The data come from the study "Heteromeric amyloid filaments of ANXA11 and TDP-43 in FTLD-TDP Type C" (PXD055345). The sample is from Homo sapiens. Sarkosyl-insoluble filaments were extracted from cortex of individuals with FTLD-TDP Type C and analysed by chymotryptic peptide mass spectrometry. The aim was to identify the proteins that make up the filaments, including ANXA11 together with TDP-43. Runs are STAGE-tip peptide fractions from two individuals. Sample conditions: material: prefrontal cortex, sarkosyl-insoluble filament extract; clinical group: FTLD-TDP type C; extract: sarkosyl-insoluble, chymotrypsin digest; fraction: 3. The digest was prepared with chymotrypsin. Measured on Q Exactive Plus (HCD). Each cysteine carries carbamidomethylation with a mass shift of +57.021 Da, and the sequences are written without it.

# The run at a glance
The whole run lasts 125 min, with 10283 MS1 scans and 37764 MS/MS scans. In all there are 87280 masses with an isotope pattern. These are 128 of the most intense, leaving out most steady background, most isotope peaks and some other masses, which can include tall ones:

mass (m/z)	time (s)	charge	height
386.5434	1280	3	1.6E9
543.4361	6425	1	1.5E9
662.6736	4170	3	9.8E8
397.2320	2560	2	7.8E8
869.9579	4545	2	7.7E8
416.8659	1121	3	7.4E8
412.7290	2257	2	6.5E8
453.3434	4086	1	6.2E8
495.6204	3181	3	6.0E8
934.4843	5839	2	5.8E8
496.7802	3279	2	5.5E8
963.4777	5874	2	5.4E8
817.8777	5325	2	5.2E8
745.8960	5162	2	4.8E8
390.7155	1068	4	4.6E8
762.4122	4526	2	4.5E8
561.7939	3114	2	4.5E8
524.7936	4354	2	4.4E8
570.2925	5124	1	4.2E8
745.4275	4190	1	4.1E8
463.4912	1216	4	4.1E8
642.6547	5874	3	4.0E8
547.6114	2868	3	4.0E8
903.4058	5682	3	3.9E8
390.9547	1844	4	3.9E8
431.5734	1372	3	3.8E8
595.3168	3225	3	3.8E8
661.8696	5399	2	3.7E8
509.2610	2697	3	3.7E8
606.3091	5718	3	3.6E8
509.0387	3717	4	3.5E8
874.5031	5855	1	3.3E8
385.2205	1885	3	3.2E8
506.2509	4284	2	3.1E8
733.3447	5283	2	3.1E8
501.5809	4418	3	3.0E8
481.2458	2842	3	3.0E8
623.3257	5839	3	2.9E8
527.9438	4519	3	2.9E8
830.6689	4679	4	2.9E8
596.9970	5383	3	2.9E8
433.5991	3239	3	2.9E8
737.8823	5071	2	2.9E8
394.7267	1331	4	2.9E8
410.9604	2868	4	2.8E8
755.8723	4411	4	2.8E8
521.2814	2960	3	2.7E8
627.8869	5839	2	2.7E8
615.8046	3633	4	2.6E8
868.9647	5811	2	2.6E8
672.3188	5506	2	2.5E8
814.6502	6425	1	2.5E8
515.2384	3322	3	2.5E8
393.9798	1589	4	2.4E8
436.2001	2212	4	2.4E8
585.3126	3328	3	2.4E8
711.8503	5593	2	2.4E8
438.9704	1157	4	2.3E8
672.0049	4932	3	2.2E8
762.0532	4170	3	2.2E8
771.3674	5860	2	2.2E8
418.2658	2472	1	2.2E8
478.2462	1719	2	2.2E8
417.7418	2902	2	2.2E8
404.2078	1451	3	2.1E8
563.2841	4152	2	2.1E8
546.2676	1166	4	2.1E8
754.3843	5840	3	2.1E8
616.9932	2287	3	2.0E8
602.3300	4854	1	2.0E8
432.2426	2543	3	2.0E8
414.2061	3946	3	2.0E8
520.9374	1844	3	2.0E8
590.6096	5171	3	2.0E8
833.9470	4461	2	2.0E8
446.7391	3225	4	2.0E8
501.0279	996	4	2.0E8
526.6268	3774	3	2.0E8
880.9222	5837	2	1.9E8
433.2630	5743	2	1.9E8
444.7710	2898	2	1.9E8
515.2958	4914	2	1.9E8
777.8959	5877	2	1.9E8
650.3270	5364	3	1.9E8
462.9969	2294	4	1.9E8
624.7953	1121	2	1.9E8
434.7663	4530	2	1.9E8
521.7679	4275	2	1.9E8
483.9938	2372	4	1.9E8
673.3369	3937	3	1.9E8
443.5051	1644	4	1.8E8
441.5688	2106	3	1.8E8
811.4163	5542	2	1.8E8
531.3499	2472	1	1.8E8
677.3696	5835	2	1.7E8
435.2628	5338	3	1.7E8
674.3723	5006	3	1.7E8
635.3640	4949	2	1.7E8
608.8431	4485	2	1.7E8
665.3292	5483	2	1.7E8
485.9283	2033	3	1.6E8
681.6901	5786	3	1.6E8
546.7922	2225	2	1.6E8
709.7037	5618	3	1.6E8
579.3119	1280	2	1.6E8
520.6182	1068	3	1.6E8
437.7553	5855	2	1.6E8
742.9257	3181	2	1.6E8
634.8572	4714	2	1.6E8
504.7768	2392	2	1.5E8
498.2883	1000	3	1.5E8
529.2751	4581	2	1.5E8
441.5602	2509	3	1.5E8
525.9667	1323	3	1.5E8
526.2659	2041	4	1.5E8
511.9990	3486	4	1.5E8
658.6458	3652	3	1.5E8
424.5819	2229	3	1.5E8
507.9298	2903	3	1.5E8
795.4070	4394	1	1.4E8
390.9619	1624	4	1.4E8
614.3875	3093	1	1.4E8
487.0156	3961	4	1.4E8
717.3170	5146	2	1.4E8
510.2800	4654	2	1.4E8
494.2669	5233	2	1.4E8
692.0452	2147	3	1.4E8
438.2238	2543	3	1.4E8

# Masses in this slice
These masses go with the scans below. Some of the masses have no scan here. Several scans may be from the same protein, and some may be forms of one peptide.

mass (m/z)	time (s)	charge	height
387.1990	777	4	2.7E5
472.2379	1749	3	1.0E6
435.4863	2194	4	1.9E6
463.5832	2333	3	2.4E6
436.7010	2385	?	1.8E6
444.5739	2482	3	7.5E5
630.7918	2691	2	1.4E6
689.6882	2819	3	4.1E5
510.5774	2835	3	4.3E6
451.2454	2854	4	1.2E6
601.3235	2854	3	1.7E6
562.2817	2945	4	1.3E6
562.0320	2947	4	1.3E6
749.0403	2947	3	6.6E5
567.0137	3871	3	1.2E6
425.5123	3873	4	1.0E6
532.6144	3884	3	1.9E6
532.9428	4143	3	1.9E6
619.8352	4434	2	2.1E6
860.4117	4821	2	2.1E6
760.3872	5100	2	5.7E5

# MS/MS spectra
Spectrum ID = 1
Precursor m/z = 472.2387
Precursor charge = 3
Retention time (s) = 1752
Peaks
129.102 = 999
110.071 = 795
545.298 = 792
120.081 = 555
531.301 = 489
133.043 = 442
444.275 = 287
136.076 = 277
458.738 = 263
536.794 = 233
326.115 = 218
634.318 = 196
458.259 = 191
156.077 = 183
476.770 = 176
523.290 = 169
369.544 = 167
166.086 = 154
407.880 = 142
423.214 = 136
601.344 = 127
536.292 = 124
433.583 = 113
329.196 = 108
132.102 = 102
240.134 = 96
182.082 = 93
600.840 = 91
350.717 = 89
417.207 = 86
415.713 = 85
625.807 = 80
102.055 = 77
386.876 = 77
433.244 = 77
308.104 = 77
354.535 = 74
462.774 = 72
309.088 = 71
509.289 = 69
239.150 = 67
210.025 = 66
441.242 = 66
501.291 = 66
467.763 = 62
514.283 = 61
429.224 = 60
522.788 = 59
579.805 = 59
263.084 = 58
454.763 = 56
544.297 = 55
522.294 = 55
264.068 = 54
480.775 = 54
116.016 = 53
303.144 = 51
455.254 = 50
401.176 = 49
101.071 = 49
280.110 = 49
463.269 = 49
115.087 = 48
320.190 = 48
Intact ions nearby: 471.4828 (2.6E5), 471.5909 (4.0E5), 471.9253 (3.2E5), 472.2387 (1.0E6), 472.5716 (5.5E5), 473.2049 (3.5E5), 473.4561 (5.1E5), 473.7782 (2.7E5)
Proposed peptides: {"EQRRLPATHCF": "high"}
Protein: Ras and Rab interactor 1 (RIN1, Q13671)
Fragment matches:
mz,ion
101.071,immonium Q
102.055,a1
110.071,immonium H
120.081,immonium F
133.043,immonium C(cam)
166.086,y1
308.104,y2-H2O
326.115,y2
429.224,y10^3
467.763,b8-H2O^2
476.770,b8^2
536.292,b9-H2O^2
536.794,b9-NH3^2
545.298,b9^2
634.318,y10-H2O^2

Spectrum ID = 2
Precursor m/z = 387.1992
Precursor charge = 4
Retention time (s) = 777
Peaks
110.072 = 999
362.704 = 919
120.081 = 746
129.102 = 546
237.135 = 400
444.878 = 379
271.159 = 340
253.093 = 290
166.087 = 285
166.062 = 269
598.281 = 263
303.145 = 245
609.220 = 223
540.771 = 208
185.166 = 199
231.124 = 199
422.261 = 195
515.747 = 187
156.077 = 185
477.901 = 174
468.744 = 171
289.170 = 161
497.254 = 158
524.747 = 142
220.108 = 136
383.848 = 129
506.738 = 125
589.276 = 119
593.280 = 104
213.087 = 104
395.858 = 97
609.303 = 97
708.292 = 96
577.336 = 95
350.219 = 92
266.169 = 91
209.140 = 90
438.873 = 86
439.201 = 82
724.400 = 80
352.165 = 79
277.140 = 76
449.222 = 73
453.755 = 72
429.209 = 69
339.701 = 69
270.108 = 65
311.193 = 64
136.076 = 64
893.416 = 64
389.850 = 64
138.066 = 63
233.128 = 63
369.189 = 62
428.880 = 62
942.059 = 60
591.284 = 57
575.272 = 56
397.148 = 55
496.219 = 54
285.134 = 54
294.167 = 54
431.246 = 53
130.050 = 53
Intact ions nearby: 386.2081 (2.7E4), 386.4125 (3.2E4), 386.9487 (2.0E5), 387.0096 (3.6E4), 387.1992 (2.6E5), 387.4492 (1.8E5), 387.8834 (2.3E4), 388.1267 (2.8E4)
Proposed peptides: {"LVHDSGPDHRKHF isolated at M+1": "very high"}
Protein: Protein SON (SON, P18583)
Fragment matches:
mz,ion
110.072,immonium H
120.081,immonium F
166.087,y1
185.166,a2
209.140,internal VH-CO
213.087,internal PD
233.128,b4^2
237.135,internal VH
253.093,internal HD
270.108,internal GPD
285.134,y2-H2O
294.167,internal HR
303.145,y2
350.219,b3
352.165,internal VHD
362.704,y5^2
397.148,internal HDSG
422.261,internal HRK
444.878,y11^3
468.744,y7^2
477.901,y12^3
497.254,y8^2
540.771,y9^2
589.276,y10-H2O^2
591.284,b6-H2O
598.281,y10^2
609.303,b6
724.400,y5

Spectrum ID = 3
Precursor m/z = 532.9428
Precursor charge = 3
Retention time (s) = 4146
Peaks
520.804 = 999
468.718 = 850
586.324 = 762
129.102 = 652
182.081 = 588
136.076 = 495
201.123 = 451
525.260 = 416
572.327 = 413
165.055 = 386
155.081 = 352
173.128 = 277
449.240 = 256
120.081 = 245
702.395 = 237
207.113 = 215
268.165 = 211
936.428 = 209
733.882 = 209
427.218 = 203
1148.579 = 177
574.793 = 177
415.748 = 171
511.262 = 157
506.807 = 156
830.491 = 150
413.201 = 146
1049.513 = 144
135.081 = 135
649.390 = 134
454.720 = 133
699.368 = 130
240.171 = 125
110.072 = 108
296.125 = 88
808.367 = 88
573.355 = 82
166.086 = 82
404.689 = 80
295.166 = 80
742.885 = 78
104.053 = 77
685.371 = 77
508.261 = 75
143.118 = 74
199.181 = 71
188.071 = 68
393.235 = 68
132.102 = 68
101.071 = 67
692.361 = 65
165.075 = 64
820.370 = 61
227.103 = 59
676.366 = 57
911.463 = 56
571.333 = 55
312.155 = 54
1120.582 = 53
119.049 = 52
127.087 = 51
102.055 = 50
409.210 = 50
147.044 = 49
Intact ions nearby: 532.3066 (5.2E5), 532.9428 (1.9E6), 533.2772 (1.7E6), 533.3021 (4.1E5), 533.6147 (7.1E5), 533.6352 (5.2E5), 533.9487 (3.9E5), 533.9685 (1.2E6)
Proposed peptides: {"RHVN(deam)GQDQIVPGLY": "high"}
Protein: Succinate dehydrogenase [ubiquinone] flavoprotein subunit, mitochondrial (SDHA, P31040)
Fragment matches:
mz,ion
101.071,immonium Q
110.072,immonium H
136.076,immonium Y
182.081,y1
268.165,internal PGL
295.166,y2
393.235,b3
404.689,b7^2
449.240,y4
468.718,b8^2
508.261,b4
525.260,b9^2
574.793,b10^2
699.368,b13-H2O^2
808.367,b7
936.428,b8
1049.513,b9
1120.582,a10
1148.579,b10

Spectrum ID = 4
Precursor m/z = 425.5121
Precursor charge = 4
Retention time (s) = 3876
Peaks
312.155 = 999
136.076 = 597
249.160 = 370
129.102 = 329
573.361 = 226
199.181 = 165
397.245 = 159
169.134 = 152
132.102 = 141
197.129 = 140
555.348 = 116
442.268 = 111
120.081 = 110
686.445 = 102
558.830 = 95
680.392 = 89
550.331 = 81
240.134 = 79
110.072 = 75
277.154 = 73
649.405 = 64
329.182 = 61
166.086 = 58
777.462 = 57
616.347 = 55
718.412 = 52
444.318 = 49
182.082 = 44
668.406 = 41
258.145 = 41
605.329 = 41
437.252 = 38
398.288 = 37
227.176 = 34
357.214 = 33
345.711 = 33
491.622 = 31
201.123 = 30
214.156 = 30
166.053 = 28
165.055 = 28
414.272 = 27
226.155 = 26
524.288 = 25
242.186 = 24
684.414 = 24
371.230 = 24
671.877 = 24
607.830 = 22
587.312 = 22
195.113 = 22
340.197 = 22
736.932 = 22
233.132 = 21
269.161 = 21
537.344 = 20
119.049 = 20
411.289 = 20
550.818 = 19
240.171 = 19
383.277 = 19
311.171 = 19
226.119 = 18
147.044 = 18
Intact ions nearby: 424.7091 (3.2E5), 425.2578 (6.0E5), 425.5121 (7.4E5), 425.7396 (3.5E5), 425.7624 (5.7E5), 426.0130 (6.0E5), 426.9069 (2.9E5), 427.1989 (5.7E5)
Proposed peptides: {"LILKDPNKQVIRVY": "very high"}
Protein: Eukaryotic translation initiation factor 3 subunit D (EIF3D, O15371)
Fragment matches:
mz,ion
136.076,immonium Y
182.082,y1
199.181,a2
227.176,b2
340.197,internal PNK
357.214,internal LKD
397.245,y13^4
437.252,y3
491.622,y12^3
550.331,y4
558.830,y9^2
607.830,y10-NH3^2
616.347,y10^2
649.405,y5
671.877,y11-NH3^2
680.392,y11^2
736.932,y12^2
777.462,y6

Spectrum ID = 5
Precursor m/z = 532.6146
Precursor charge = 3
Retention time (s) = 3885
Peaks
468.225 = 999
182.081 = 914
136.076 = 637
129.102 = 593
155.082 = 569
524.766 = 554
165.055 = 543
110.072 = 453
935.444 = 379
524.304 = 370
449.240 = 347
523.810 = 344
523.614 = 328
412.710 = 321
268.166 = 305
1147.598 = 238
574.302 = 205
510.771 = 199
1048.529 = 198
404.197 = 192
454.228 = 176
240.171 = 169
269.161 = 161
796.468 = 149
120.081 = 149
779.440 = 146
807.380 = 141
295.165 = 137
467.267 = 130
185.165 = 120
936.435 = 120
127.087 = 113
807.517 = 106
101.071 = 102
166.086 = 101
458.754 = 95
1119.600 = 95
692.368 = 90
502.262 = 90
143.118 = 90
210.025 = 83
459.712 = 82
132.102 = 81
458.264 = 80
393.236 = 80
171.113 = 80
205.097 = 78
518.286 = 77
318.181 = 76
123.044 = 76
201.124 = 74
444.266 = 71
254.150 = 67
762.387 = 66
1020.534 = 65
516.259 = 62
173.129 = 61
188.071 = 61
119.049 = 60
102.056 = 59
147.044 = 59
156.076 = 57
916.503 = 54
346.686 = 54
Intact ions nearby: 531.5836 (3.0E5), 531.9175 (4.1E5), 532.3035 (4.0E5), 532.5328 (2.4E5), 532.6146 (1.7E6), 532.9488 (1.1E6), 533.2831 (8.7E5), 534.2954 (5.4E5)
Compared with scan 3, the neutral mass is about 0.98 Da lighter. Shared peaks include scan 3's b3, y1, y2 and y4. Moved by the same mass, divided by the ion's charge: that scan's b7 to 807.380, b7^2 to 404.197, b8 to 935.444, b8^2 to 468.225, b9 to 1048.529.
Proposed peptides: {"RHVNGQDQIVPGLY": "very high"}
Protein: Succinate dehydrogenase [ubiquinone] flavoprotein subunit, mitochondrial (SDHA, P31040)
Fragment matches:
mz,ion
101.071,immonium Q
110.072,immonium H
127.087,internal PG-CO
136.076,immonium Y
143.118,internal GL-CO
155.082,internal PG
171.113,internal GL
182.081,y1
254.150,internal VPG
268.166,internal PGL
295.165,y2
346.686,b6^2
393.236,b3
404.197,b7^2
449.240,y4
459.712,b8-NH3^2
468.225,b8^2
516.259,b9-NH3^2
524.766,b9^2
574.302,b10^2
807.380,b7
935.444,b8
1020.534,a9
1048.529,b9
1119.600,a10
1147.598,b10

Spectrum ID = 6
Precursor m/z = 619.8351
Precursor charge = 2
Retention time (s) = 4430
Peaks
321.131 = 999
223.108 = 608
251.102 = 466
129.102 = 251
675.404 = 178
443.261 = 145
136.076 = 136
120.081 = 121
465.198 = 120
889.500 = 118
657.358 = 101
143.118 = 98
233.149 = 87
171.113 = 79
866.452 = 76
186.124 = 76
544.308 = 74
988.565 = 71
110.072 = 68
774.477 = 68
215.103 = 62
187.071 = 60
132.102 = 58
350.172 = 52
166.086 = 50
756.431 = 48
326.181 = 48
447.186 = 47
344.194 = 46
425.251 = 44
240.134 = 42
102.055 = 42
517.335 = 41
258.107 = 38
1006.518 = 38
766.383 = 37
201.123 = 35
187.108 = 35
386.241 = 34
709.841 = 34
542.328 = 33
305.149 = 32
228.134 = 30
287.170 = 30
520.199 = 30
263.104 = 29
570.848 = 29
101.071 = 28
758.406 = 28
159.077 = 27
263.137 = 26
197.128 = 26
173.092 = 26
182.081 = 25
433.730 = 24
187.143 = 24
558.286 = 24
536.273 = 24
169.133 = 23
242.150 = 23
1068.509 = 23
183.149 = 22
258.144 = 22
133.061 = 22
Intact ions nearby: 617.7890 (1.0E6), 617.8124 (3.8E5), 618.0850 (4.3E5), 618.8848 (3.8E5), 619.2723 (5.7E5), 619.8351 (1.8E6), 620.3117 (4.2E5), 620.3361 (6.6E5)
Proposed peptides: {"SYVDVGTGKVTL": "very high"}
Protein: Succinate dehydrogenase [ubiquinone] flavoprotein subunit, mitochondrial (SDHA, P31040)
Fragment matches:
mz,ion
132.102,y1
136.076,immonium Y
223.108,a2
233.149,y2
240.134,internal VGT-H2O
251.102,b2
258.144,internal VGT
287.170,internal TGK
344.194,internal GTGK
350.172,b3
386.241,internal TGKV
447.186,b4-H2O
465.198,b4
517.335,y5
675.404,y7
774.477,y8
889.500,y9
988.565,y10
1006.518,b10

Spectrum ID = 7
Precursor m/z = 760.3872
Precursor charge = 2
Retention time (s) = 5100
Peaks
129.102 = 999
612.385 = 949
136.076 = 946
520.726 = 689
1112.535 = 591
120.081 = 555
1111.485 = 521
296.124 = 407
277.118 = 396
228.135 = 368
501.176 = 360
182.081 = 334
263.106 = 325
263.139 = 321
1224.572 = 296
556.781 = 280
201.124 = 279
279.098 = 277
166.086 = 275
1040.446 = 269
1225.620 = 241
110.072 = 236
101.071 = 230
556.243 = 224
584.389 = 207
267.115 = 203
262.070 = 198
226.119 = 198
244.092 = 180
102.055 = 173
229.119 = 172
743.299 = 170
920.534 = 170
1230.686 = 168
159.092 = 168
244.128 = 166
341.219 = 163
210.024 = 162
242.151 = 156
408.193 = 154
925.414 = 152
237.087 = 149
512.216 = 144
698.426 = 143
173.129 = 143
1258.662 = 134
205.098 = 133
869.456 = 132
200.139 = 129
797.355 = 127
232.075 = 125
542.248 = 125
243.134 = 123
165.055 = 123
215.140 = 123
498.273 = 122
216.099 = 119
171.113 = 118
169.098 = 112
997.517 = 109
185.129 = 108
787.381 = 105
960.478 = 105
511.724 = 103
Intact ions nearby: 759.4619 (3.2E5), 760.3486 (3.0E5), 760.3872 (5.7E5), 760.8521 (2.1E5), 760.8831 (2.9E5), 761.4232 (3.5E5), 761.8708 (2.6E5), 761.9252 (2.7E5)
Proposed peptides: {"ITRAGLPCQDLEF": "high"}
Protein: Succinate dehydrogenase [ubiquinone] flavoprotein subunit, mitochondrial (SDHA, P31040)
Fragment matches:
mz,ion
101.071,immonium Q
102.055,immonium E
120.081,immonium F
166.086,y1
215.140,b2
242.151,internal AGL
277.118,y2-H2O
501.176,internal PCQD
556.781,b10^2
584.389,a6
612.385,b6
743.299,internal PCQDLE
869.456,b8
997.517,b9
1112.535,b10
1225.620,b11

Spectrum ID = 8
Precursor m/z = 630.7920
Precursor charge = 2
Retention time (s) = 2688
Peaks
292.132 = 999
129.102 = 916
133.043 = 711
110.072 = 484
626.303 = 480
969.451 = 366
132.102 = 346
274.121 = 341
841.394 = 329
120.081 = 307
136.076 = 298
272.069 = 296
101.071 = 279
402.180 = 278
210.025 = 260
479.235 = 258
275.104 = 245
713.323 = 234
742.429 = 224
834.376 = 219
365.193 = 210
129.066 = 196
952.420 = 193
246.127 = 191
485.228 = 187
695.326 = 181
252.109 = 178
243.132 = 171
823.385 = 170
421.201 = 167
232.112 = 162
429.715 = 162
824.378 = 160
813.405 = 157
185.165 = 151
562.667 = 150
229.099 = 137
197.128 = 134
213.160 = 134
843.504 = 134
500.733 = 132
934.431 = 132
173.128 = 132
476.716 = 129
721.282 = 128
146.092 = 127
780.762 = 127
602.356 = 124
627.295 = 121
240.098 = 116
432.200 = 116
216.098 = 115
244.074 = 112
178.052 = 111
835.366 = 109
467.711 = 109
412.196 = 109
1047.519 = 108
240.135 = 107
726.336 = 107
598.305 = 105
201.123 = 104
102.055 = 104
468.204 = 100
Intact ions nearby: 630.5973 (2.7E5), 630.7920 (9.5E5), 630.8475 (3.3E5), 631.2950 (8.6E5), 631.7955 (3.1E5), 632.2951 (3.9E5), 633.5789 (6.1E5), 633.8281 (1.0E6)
Proposed peptides: {"INHNFSQQCL": "very high"}
Protein: Eukaryotic translation initiation factor 3 subunit D (EIF3D, O15371)
Fragment matches:
mz,ion
101.071,immonium Q
110.072,immonium H
120.081,immonium F
132.102,y1
133.043,immonium C(cam)
274.121,y2-H2O
292.132,y2
365.193,b3
402.180,y3-H2O
412.196,b7-H2O^2
421.201,b7^2
476.716,b8-NH3^2
479.235,b4
485.228,b8^2
598.305,a5
626.303,b5
695.326,b6-H2O
823.385,b7-H2O
841.394,b7
952.420,b8-NH3
969.451,b8

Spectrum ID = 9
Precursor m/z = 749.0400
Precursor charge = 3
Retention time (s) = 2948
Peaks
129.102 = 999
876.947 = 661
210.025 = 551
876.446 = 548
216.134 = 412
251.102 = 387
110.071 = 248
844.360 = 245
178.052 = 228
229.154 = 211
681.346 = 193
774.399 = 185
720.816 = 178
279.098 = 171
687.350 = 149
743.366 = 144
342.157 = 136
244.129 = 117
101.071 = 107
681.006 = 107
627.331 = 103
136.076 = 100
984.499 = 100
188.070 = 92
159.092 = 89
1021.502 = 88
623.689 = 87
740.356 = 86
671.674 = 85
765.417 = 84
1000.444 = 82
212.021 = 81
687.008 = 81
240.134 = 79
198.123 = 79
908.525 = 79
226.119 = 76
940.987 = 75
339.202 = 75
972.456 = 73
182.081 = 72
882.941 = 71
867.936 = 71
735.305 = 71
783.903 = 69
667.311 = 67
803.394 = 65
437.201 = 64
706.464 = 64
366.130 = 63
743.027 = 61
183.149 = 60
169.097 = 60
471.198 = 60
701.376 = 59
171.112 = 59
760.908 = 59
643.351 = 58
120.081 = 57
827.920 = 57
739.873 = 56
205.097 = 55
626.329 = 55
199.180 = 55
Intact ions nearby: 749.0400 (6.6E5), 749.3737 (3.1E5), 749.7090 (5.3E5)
Proposed peptides: {"DYSKPIQGQQKKPFEEHW": "very high"}
Protein: Succinate dehydrogenase [ubiquinone] flavoprotein subunit, mitochondrial (SDHA, P31040)
Fragment matches:
mz,ion
101.071,immonium Q
110.071,immonium H
120.081,immonium F
136.076,immonium Y
159.092,immonium W
205.097,y1
251.102,a2
279.098,b2
339.202,internal PIQ
342.157,y2
366.130,b3
471.198,y3
627.331,y15^3
701.376,b12^2
743.027,parent-H2O^3
743.366,parent-NH3^3
827.920,y13^2
844.360,y6
867.936,y14-NH3^2
876.446,y14^2
876.947,y14^2 13C
972.456,y7

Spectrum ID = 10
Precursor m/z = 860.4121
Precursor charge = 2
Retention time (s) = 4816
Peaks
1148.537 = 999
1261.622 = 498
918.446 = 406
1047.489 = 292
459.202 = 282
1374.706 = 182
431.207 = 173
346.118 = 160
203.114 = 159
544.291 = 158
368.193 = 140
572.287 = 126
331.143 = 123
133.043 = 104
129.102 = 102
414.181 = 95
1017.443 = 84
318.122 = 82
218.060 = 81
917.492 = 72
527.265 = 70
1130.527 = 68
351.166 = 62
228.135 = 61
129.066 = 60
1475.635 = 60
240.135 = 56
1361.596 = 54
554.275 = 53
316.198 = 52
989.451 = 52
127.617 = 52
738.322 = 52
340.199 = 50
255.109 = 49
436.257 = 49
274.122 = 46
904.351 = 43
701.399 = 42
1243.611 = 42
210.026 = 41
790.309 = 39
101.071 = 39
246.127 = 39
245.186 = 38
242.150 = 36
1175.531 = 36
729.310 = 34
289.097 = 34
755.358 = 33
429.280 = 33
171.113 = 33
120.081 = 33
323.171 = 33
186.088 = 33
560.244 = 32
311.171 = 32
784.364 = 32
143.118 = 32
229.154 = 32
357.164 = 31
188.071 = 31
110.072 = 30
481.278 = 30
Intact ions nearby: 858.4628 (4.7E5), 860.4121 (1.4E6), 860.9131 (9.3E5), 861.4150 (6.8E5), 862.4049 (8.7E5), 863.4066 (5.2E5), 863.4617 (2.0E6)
Proposed peptides: {"GAGCLITEGCRGEGGIL": "very high"}
Protein: Succinate dehydrogenase [ubiquinone] flavoprotein subunit, mitochondrial (SDHA, P31040)
Fragment matches:
mz,ion
101.071,a2
129.066,b2
133.043,immonium C(cam)
143.118,internal GI-CO
171.113,internal GI
186.088,b3
218.060,internal GC
228.135,internal GGI
245.186,y2
246.127,internal CL-CO
274.122,internal CL
289.097,internal AGC
318.122,a4
331.143,internal GCL
346.118,b4
431.207,a5
459.202,b5
544.291,a6
554.275,b6-H2O
572.287,b6
701.399,y7
729.310,b15-H2O^2
738.322,b15^2
784.364,b8-H2O
918.446,y9
1047.489,y10
1130.527,y11-H2O
1148.537,y11
1175.531,b11
1243.611,y12-H2O
1261.622,y12
1361.596,b13
1374.706,y13
1475.635,b15

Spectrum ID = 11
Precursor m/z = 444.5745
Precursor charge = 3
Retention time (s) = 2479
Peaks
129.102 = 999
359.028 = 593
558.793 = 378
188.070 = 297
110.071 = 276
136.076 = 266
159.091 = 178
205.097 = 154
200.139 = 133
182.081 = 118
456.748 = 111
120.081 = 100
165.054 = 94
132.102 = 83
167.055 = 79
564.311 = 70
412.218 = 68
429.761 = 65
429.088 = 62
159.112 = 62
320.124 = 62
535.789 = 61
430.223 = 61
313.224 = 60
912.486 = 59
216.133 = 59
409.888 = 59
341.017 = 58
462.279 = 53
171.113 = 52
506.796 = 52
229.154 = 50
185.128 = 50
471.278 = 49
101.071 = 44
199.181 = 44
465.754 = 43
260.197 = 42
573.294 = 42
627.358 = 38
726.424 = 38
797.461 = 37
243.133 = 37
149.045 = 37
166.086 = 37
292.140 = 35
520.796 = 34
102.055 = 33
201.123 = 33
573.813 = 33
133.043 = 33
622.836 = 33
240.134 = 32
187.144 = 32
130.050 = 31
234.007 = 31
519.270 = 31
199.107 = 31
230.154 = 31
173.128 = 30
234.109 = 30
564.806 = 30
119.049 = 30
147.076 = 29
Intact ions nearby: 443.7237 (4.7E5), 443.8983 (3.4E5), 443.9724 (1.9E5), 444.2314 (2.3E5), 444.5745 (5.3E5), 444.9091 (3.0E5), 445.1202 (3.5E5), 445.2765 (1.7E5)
Proposed peptides: {"SKGDRLGKVADW": "high"}
Protein: Eukaryotic translation initiation factor 3 subunit D (EIF3D, O15371)
Fragment matches:
mz,ion
159.091,immonium W
199.107,b2-NH3
205.097,y1
216.133,b2
320.124,y2
462.279,b9-H2O^2
471.278,b9^2
506.796,b10^2
558.793,y10^2
564.311,b11^2
622.836,y11^2

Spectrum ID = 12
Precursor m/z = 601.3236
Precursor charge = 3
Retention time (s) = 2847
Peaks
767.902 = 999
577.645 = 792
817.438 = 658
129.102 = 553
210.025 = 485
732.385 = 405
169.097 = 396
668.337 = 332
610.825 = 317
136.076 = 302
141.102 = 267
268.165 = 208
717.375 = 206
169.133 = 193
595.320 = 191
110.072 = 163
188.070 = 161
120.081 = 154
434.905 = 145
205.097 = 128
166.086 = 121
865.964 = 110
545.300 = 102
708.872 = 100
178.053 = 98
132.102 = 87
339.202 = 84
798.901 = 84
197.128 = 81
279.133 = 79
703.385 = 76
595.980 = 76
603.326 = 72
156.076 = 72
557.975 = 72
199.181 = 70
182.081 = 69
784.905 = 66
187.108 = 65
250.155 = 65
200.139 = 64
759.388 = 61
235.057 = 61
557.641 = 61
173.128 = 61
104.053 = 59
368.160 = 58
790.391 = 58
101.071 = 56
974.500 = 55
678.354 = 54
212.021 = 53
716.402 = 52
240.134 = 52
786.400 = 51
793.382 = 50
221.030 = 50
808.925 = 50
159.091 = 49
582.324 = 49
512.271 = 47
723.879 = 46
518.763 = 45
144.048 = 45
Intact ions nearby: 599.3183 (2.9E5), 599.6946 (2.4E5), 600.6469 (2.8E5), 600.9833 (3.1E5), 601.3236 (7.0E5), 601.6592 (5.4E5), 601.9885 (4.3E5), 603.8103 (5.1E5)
Proposed peptides: {"APVAKDLASRDVVSRSM": "very high"}
Protein: Succinate dehydrogenase [ubiquinone] flavoprotein subunit, mitochondrial (SDHA, P31040)
Fragment matches:
mz,ion
104.053,immonium M
141.102,a2
169.097,b2
169.133,internal PV-CO
187.108,internal VS
197.128,internal PV
200.139,internal AK
250.155,b3-H2O
268.165,b3
339.202,b4
512.271,y14^3
518.763,y9^2
577.645,y16^3
582.324,b6
595.320,parent-H2O^3
610.825,y11^2
668.337,y12^2
678.354,y6
723.879,y13-NH3^2
732.385,y13^2
759.388,y14-NH3^2
767.902,y14^2
793.382,y7
808.925,y15-NH3^2
817.438,y15^2
865.964,y16^2

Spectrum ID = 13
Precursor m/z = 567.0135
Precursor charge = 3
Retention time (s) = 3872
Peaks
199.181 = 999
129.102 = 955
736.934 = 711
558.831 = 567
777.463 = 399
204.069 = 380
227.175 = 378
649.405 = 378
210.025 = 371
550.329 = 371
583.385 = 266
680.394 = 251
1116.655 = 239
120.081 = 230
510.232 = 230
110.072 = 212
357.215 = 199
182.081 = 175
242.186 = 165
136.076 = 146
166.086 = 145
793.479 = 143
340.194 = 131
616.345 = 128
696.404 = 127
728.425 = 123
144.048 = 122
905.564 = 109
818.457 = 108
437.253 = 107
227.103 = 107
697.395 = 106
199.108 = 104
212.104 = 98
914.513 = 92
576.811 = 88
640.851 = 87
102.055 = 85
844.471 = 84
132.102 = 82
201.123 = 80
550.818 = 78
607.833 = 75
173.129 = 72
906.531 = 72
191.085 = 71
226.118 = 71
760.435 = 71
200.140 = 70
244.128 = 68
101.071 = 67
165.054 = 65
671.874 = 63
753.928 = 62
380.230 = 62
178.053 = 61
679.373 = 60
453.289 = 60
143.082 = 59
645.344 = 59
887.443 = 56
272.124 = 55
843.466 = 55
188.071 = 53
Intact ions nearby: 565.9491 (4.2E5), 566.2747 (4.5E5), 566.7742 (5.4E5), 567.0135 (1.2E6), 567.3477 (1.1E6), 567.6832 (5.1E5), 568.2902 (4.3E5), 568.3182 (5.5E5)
Same neutral mass as scan 4, at another charge and at about the same time. Shared peaks include scan 4's y3, y4, y5, y6, y9^2, y10^2, y11^2 and y12^2.
Proposed peptides: {"LILKDPNKQVIRVY": "very high"}
Protein: Eukaryotic translation initiation factor 3 subunit D (EIF3D, O15371)
Fragment matches:
mz,ion
101.071,immonium Q
136.076,immonium Y
182.081,y1
199.181,a2
212.104,internal PN
227.175,b2
242.186,internal LK
244.128,internal KD
357.215,internal LKD
437.253,y3
453.289,y7^2
550.329,y4
558.831,y9^2
583.385,b5
607.833,y10-NH3^2
616.345,y10^2
649.405,y5
671.874,y11-NH3^2
680.394,y11^2
728.425,y12-NH3^2
736.934,y12^2
760.435,y6-NH3
777.463,y6
793.479,y13^2
905.564,y7
1116.655,y9

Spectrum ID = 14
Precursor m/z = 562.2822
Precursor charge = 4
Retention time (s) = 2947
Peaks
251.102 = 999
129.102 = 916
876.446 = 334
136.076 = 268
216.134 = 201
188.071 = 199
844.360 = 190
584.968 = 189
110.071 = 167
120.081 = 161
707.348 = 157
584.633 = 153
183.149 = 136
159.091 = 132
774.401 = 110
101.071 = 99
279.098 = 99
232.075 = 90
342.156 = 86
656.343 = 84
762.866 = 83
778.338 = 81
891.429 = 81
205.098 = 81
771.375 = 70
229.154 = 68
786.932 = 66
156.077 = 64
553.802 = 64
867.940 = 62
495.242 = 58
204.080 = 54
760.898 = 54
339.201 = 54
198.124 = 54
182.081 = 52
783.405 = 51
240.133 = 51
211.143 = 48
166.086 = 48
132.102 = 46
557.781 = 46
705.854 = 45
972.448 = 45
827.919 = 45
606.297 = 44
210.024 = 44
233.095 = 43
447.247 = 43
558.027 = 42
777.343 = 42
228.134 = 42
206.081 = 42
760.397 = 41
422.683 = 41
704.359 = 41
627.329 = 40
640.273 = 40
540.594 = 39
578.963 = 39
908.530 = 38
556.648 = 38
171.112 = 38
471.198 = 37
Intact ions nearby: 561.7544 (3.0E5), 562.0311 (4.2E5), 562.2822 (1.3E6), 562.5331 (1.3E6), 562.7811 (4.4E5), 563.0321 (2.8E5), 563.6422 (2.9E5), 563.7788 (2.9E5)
Proposed peptides: {"DYSKPIQGQQKKPFEEHW isolated at M+1": "very high"}
Protein: Succinate dehydrogenase [ubiquinone] flavoprotein subunit, mitochondrial (SDHA, P31040)
Fragment matches:
mz,ion
101.071,immonium Q
110.071,immonium H
120.081,immonium F
136.076,immonium Y
159.091,immonium W
183.149,internal PI-CO
198.124,internal SK-H2O
205.098,y1
211.143,internal PI
216.134,internal SK
251.102,a2
279.098,b2
339.201,internal PIQ
342.156,y2
422.683,y6^2
471.198,y3
584.633,y14^3
584.968,y14^3 13C
606.297,y9-NH3^2
627.329,y15^3
640.273,internal PFEEH
656.343,y16^3
704.359,b6
707.348,y11^2
762.866,y12-NH3^2
771.375,y12^2
827.919,y13^2
844.360,y6
867.940,y14-NH3^2
876.446,y14^2
972.448,y7

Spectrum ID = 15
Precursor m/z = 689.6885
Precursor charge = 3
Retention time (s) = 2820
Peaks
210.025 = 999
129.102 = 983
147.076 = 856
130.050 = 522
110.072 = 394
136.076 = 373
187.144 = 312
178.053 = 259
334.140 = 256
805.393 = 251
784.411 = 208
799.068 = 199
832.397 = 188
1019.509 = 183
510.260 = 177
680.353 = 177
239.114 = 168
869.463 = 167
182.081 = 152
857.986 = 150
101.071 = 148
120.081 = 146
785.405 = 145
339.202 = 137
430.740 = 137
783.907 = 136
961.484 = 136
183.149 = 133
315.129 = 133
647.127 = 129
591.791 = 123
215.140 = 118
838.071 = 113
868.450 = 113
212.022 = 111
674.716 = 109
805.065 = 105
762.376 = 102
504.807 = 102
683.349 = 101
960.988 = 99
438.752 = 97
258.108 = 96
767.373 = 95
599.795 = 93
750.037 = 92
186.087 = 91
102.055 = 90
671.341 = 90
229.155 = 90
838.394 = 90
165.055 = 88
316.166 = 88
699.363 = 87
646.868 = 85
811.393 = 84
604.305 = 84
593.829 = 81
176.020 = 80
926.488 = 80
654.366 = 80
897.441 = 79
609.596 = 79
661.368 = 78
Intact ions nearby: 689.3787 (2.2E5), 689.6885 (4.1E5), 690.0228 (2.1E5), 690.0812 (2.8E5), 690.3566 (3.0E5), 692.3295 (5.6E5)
Proposed peptides: {"KVRIDEYDYSKPIQGQQ": "high"}
Protein: Succinate dehydrogenase [ubiquinone] flavoprotein subunit, mitochondrial (SDHA, P31040)
Fragment matches:
mz,ion
101.071,immonium Q
102.055,immonium E
130.050,y1-NH3
136.076,immonium Y
147.076,y1
258.108,y2-NH3
315.129,y3-NH3
339.202,internal PIQ
510.260,b8^2
591.791,b9^2
699.363,b11^2
868.450,b14^2
960.988,b16^2
961.484,b16^2 13C
1019.509,b8

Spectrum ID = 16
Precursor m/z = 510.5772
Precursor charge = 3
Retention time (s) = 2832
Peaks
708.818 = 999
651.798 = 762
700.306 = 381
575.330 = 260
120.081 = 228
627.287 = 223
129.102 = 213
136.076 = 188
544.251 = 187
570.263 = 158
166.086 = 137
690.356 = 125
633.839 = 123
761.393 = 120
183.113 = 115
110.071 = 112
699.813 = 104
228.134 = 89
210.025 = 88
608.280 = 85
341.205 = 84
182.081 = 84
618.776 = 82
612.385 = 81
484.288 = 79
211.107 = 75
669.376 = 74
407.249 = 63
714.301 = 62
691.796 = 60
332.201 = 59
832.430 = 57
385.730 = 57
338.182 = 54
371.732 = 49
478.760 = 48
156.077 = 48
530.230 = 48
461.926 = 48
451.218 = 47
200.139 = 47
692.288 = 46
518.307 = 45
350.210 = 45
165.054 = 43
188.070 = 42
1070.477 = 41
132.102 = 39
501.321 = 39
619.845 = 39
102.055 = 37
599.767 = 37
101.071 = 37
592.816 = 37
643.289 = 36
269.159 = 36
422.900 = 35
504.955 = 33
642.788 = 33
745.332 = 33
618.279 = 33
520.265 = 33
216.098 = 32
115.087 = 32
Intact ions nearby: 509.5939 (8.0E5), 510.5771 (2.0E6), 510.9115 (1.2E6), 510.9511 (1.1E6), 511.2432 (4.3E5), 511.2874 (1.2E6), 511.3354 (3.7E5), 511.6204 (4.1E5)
Proposed peptides: {"INSQGERFMERY": "very high"}
Protein: Succinate dehydrogenase [ubiquinone] flavoprotein subunit, mitochondrial (SDHA, P31040)
Fragment matches:
mz,ion
101.071,immonium Q
102.055,immonium E
120.081,immonium F
136.076,immonium Y
182.081,y1
200.139,a2
211.107,b2-NH3
216.098,internal SQ
228.134,b2
338.182,y2
451.218,y6^2
544.251,y8^2
599.767,y9-NH3^2
608.280,y9^2
642.788,y10-H2O^2
643.289,y10-NH3^2
651.798,y10^2
699.813,y11-H2O^2
700.306,y11-NH3^2
708.818,y11^2
745.332,y5
1070.477,y8-NH3
Further peaks fit a co-eluting peptide: IRVDKSAADGPRVF (3+), giving y1 166.086, b4 484.288, y4 518.307, y5 575.330, b5 612.385, y6 690.356, y7 761.393, y8 832.430

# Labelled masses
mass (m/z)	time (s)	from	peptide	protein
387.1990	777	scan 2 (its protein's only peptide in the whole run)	LVHDSGPDHRKHF isolated at M+1	SON (rests on one peptide)
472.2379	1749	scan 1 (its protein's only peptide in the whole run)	EQRRLPATHCF	RIN1 (rests on one peptide)
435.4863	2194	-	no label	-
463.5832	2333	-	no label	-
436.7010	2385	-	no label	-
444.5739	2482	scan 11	SKGDRLGKVADW	EIF3D
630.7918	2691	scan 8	INHNFSQQCL	EIF3D
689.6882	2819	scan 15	KVRIDEYDYSKPIQGQQ	SDHA
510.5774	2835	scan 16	INSQGERFMERY	SDHA
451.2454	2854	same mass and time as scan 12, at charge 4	APVAKDLASRDVVSRSM	SDHA
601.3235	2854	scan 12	APVAKDLASRDVVSRSM	SDHA
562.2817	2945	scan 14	DYSKPIQGQQKKPFEEHW isolated at M+1	SDHA
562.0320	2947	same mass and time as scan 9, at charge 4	DYSKPIQGQQKKPFEEHW	SDHA
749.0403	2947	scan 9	DYSKPIQGQQKKPFEEHW	SDHA
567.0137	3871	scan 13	LILKDPNKQVIRVY	EIF3D
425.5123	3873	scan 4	LILKDPNKQVIRVY	EIF3D
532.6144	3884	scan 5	RHVNGQDQIVPGLY	SDHA
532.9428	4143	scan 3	RHVN(deam)GQDQIVPGLY	SDHA
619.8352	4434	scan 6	SYVDVGTGKVTL	SDHA
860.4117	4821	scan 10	GAGCLITEGCRGEGGIL	SDHA
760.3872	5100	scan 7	ITRAGLPCQDLEF	SDHA

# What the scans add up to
- Scans 3, 5, 6, 7, 9, 10, 12, 14, 15 and 16: 8 peptides of Succinate dehydrogenase [ubiquinone] flavoprotein subunit, mitochondrial (SDHA, P31040). These scans cover residues 280-292, 302-347, 423-436, 598-622 and 628-639 of its 664 residues.
- Scans 4, 8, 11 and 13: 3 peptides of Eukaryotic translation initiation factor 3 subunit D (EIF3D, O15371). These scans cover residues 34-45, 319-328 and 507-520 of its 548 residues.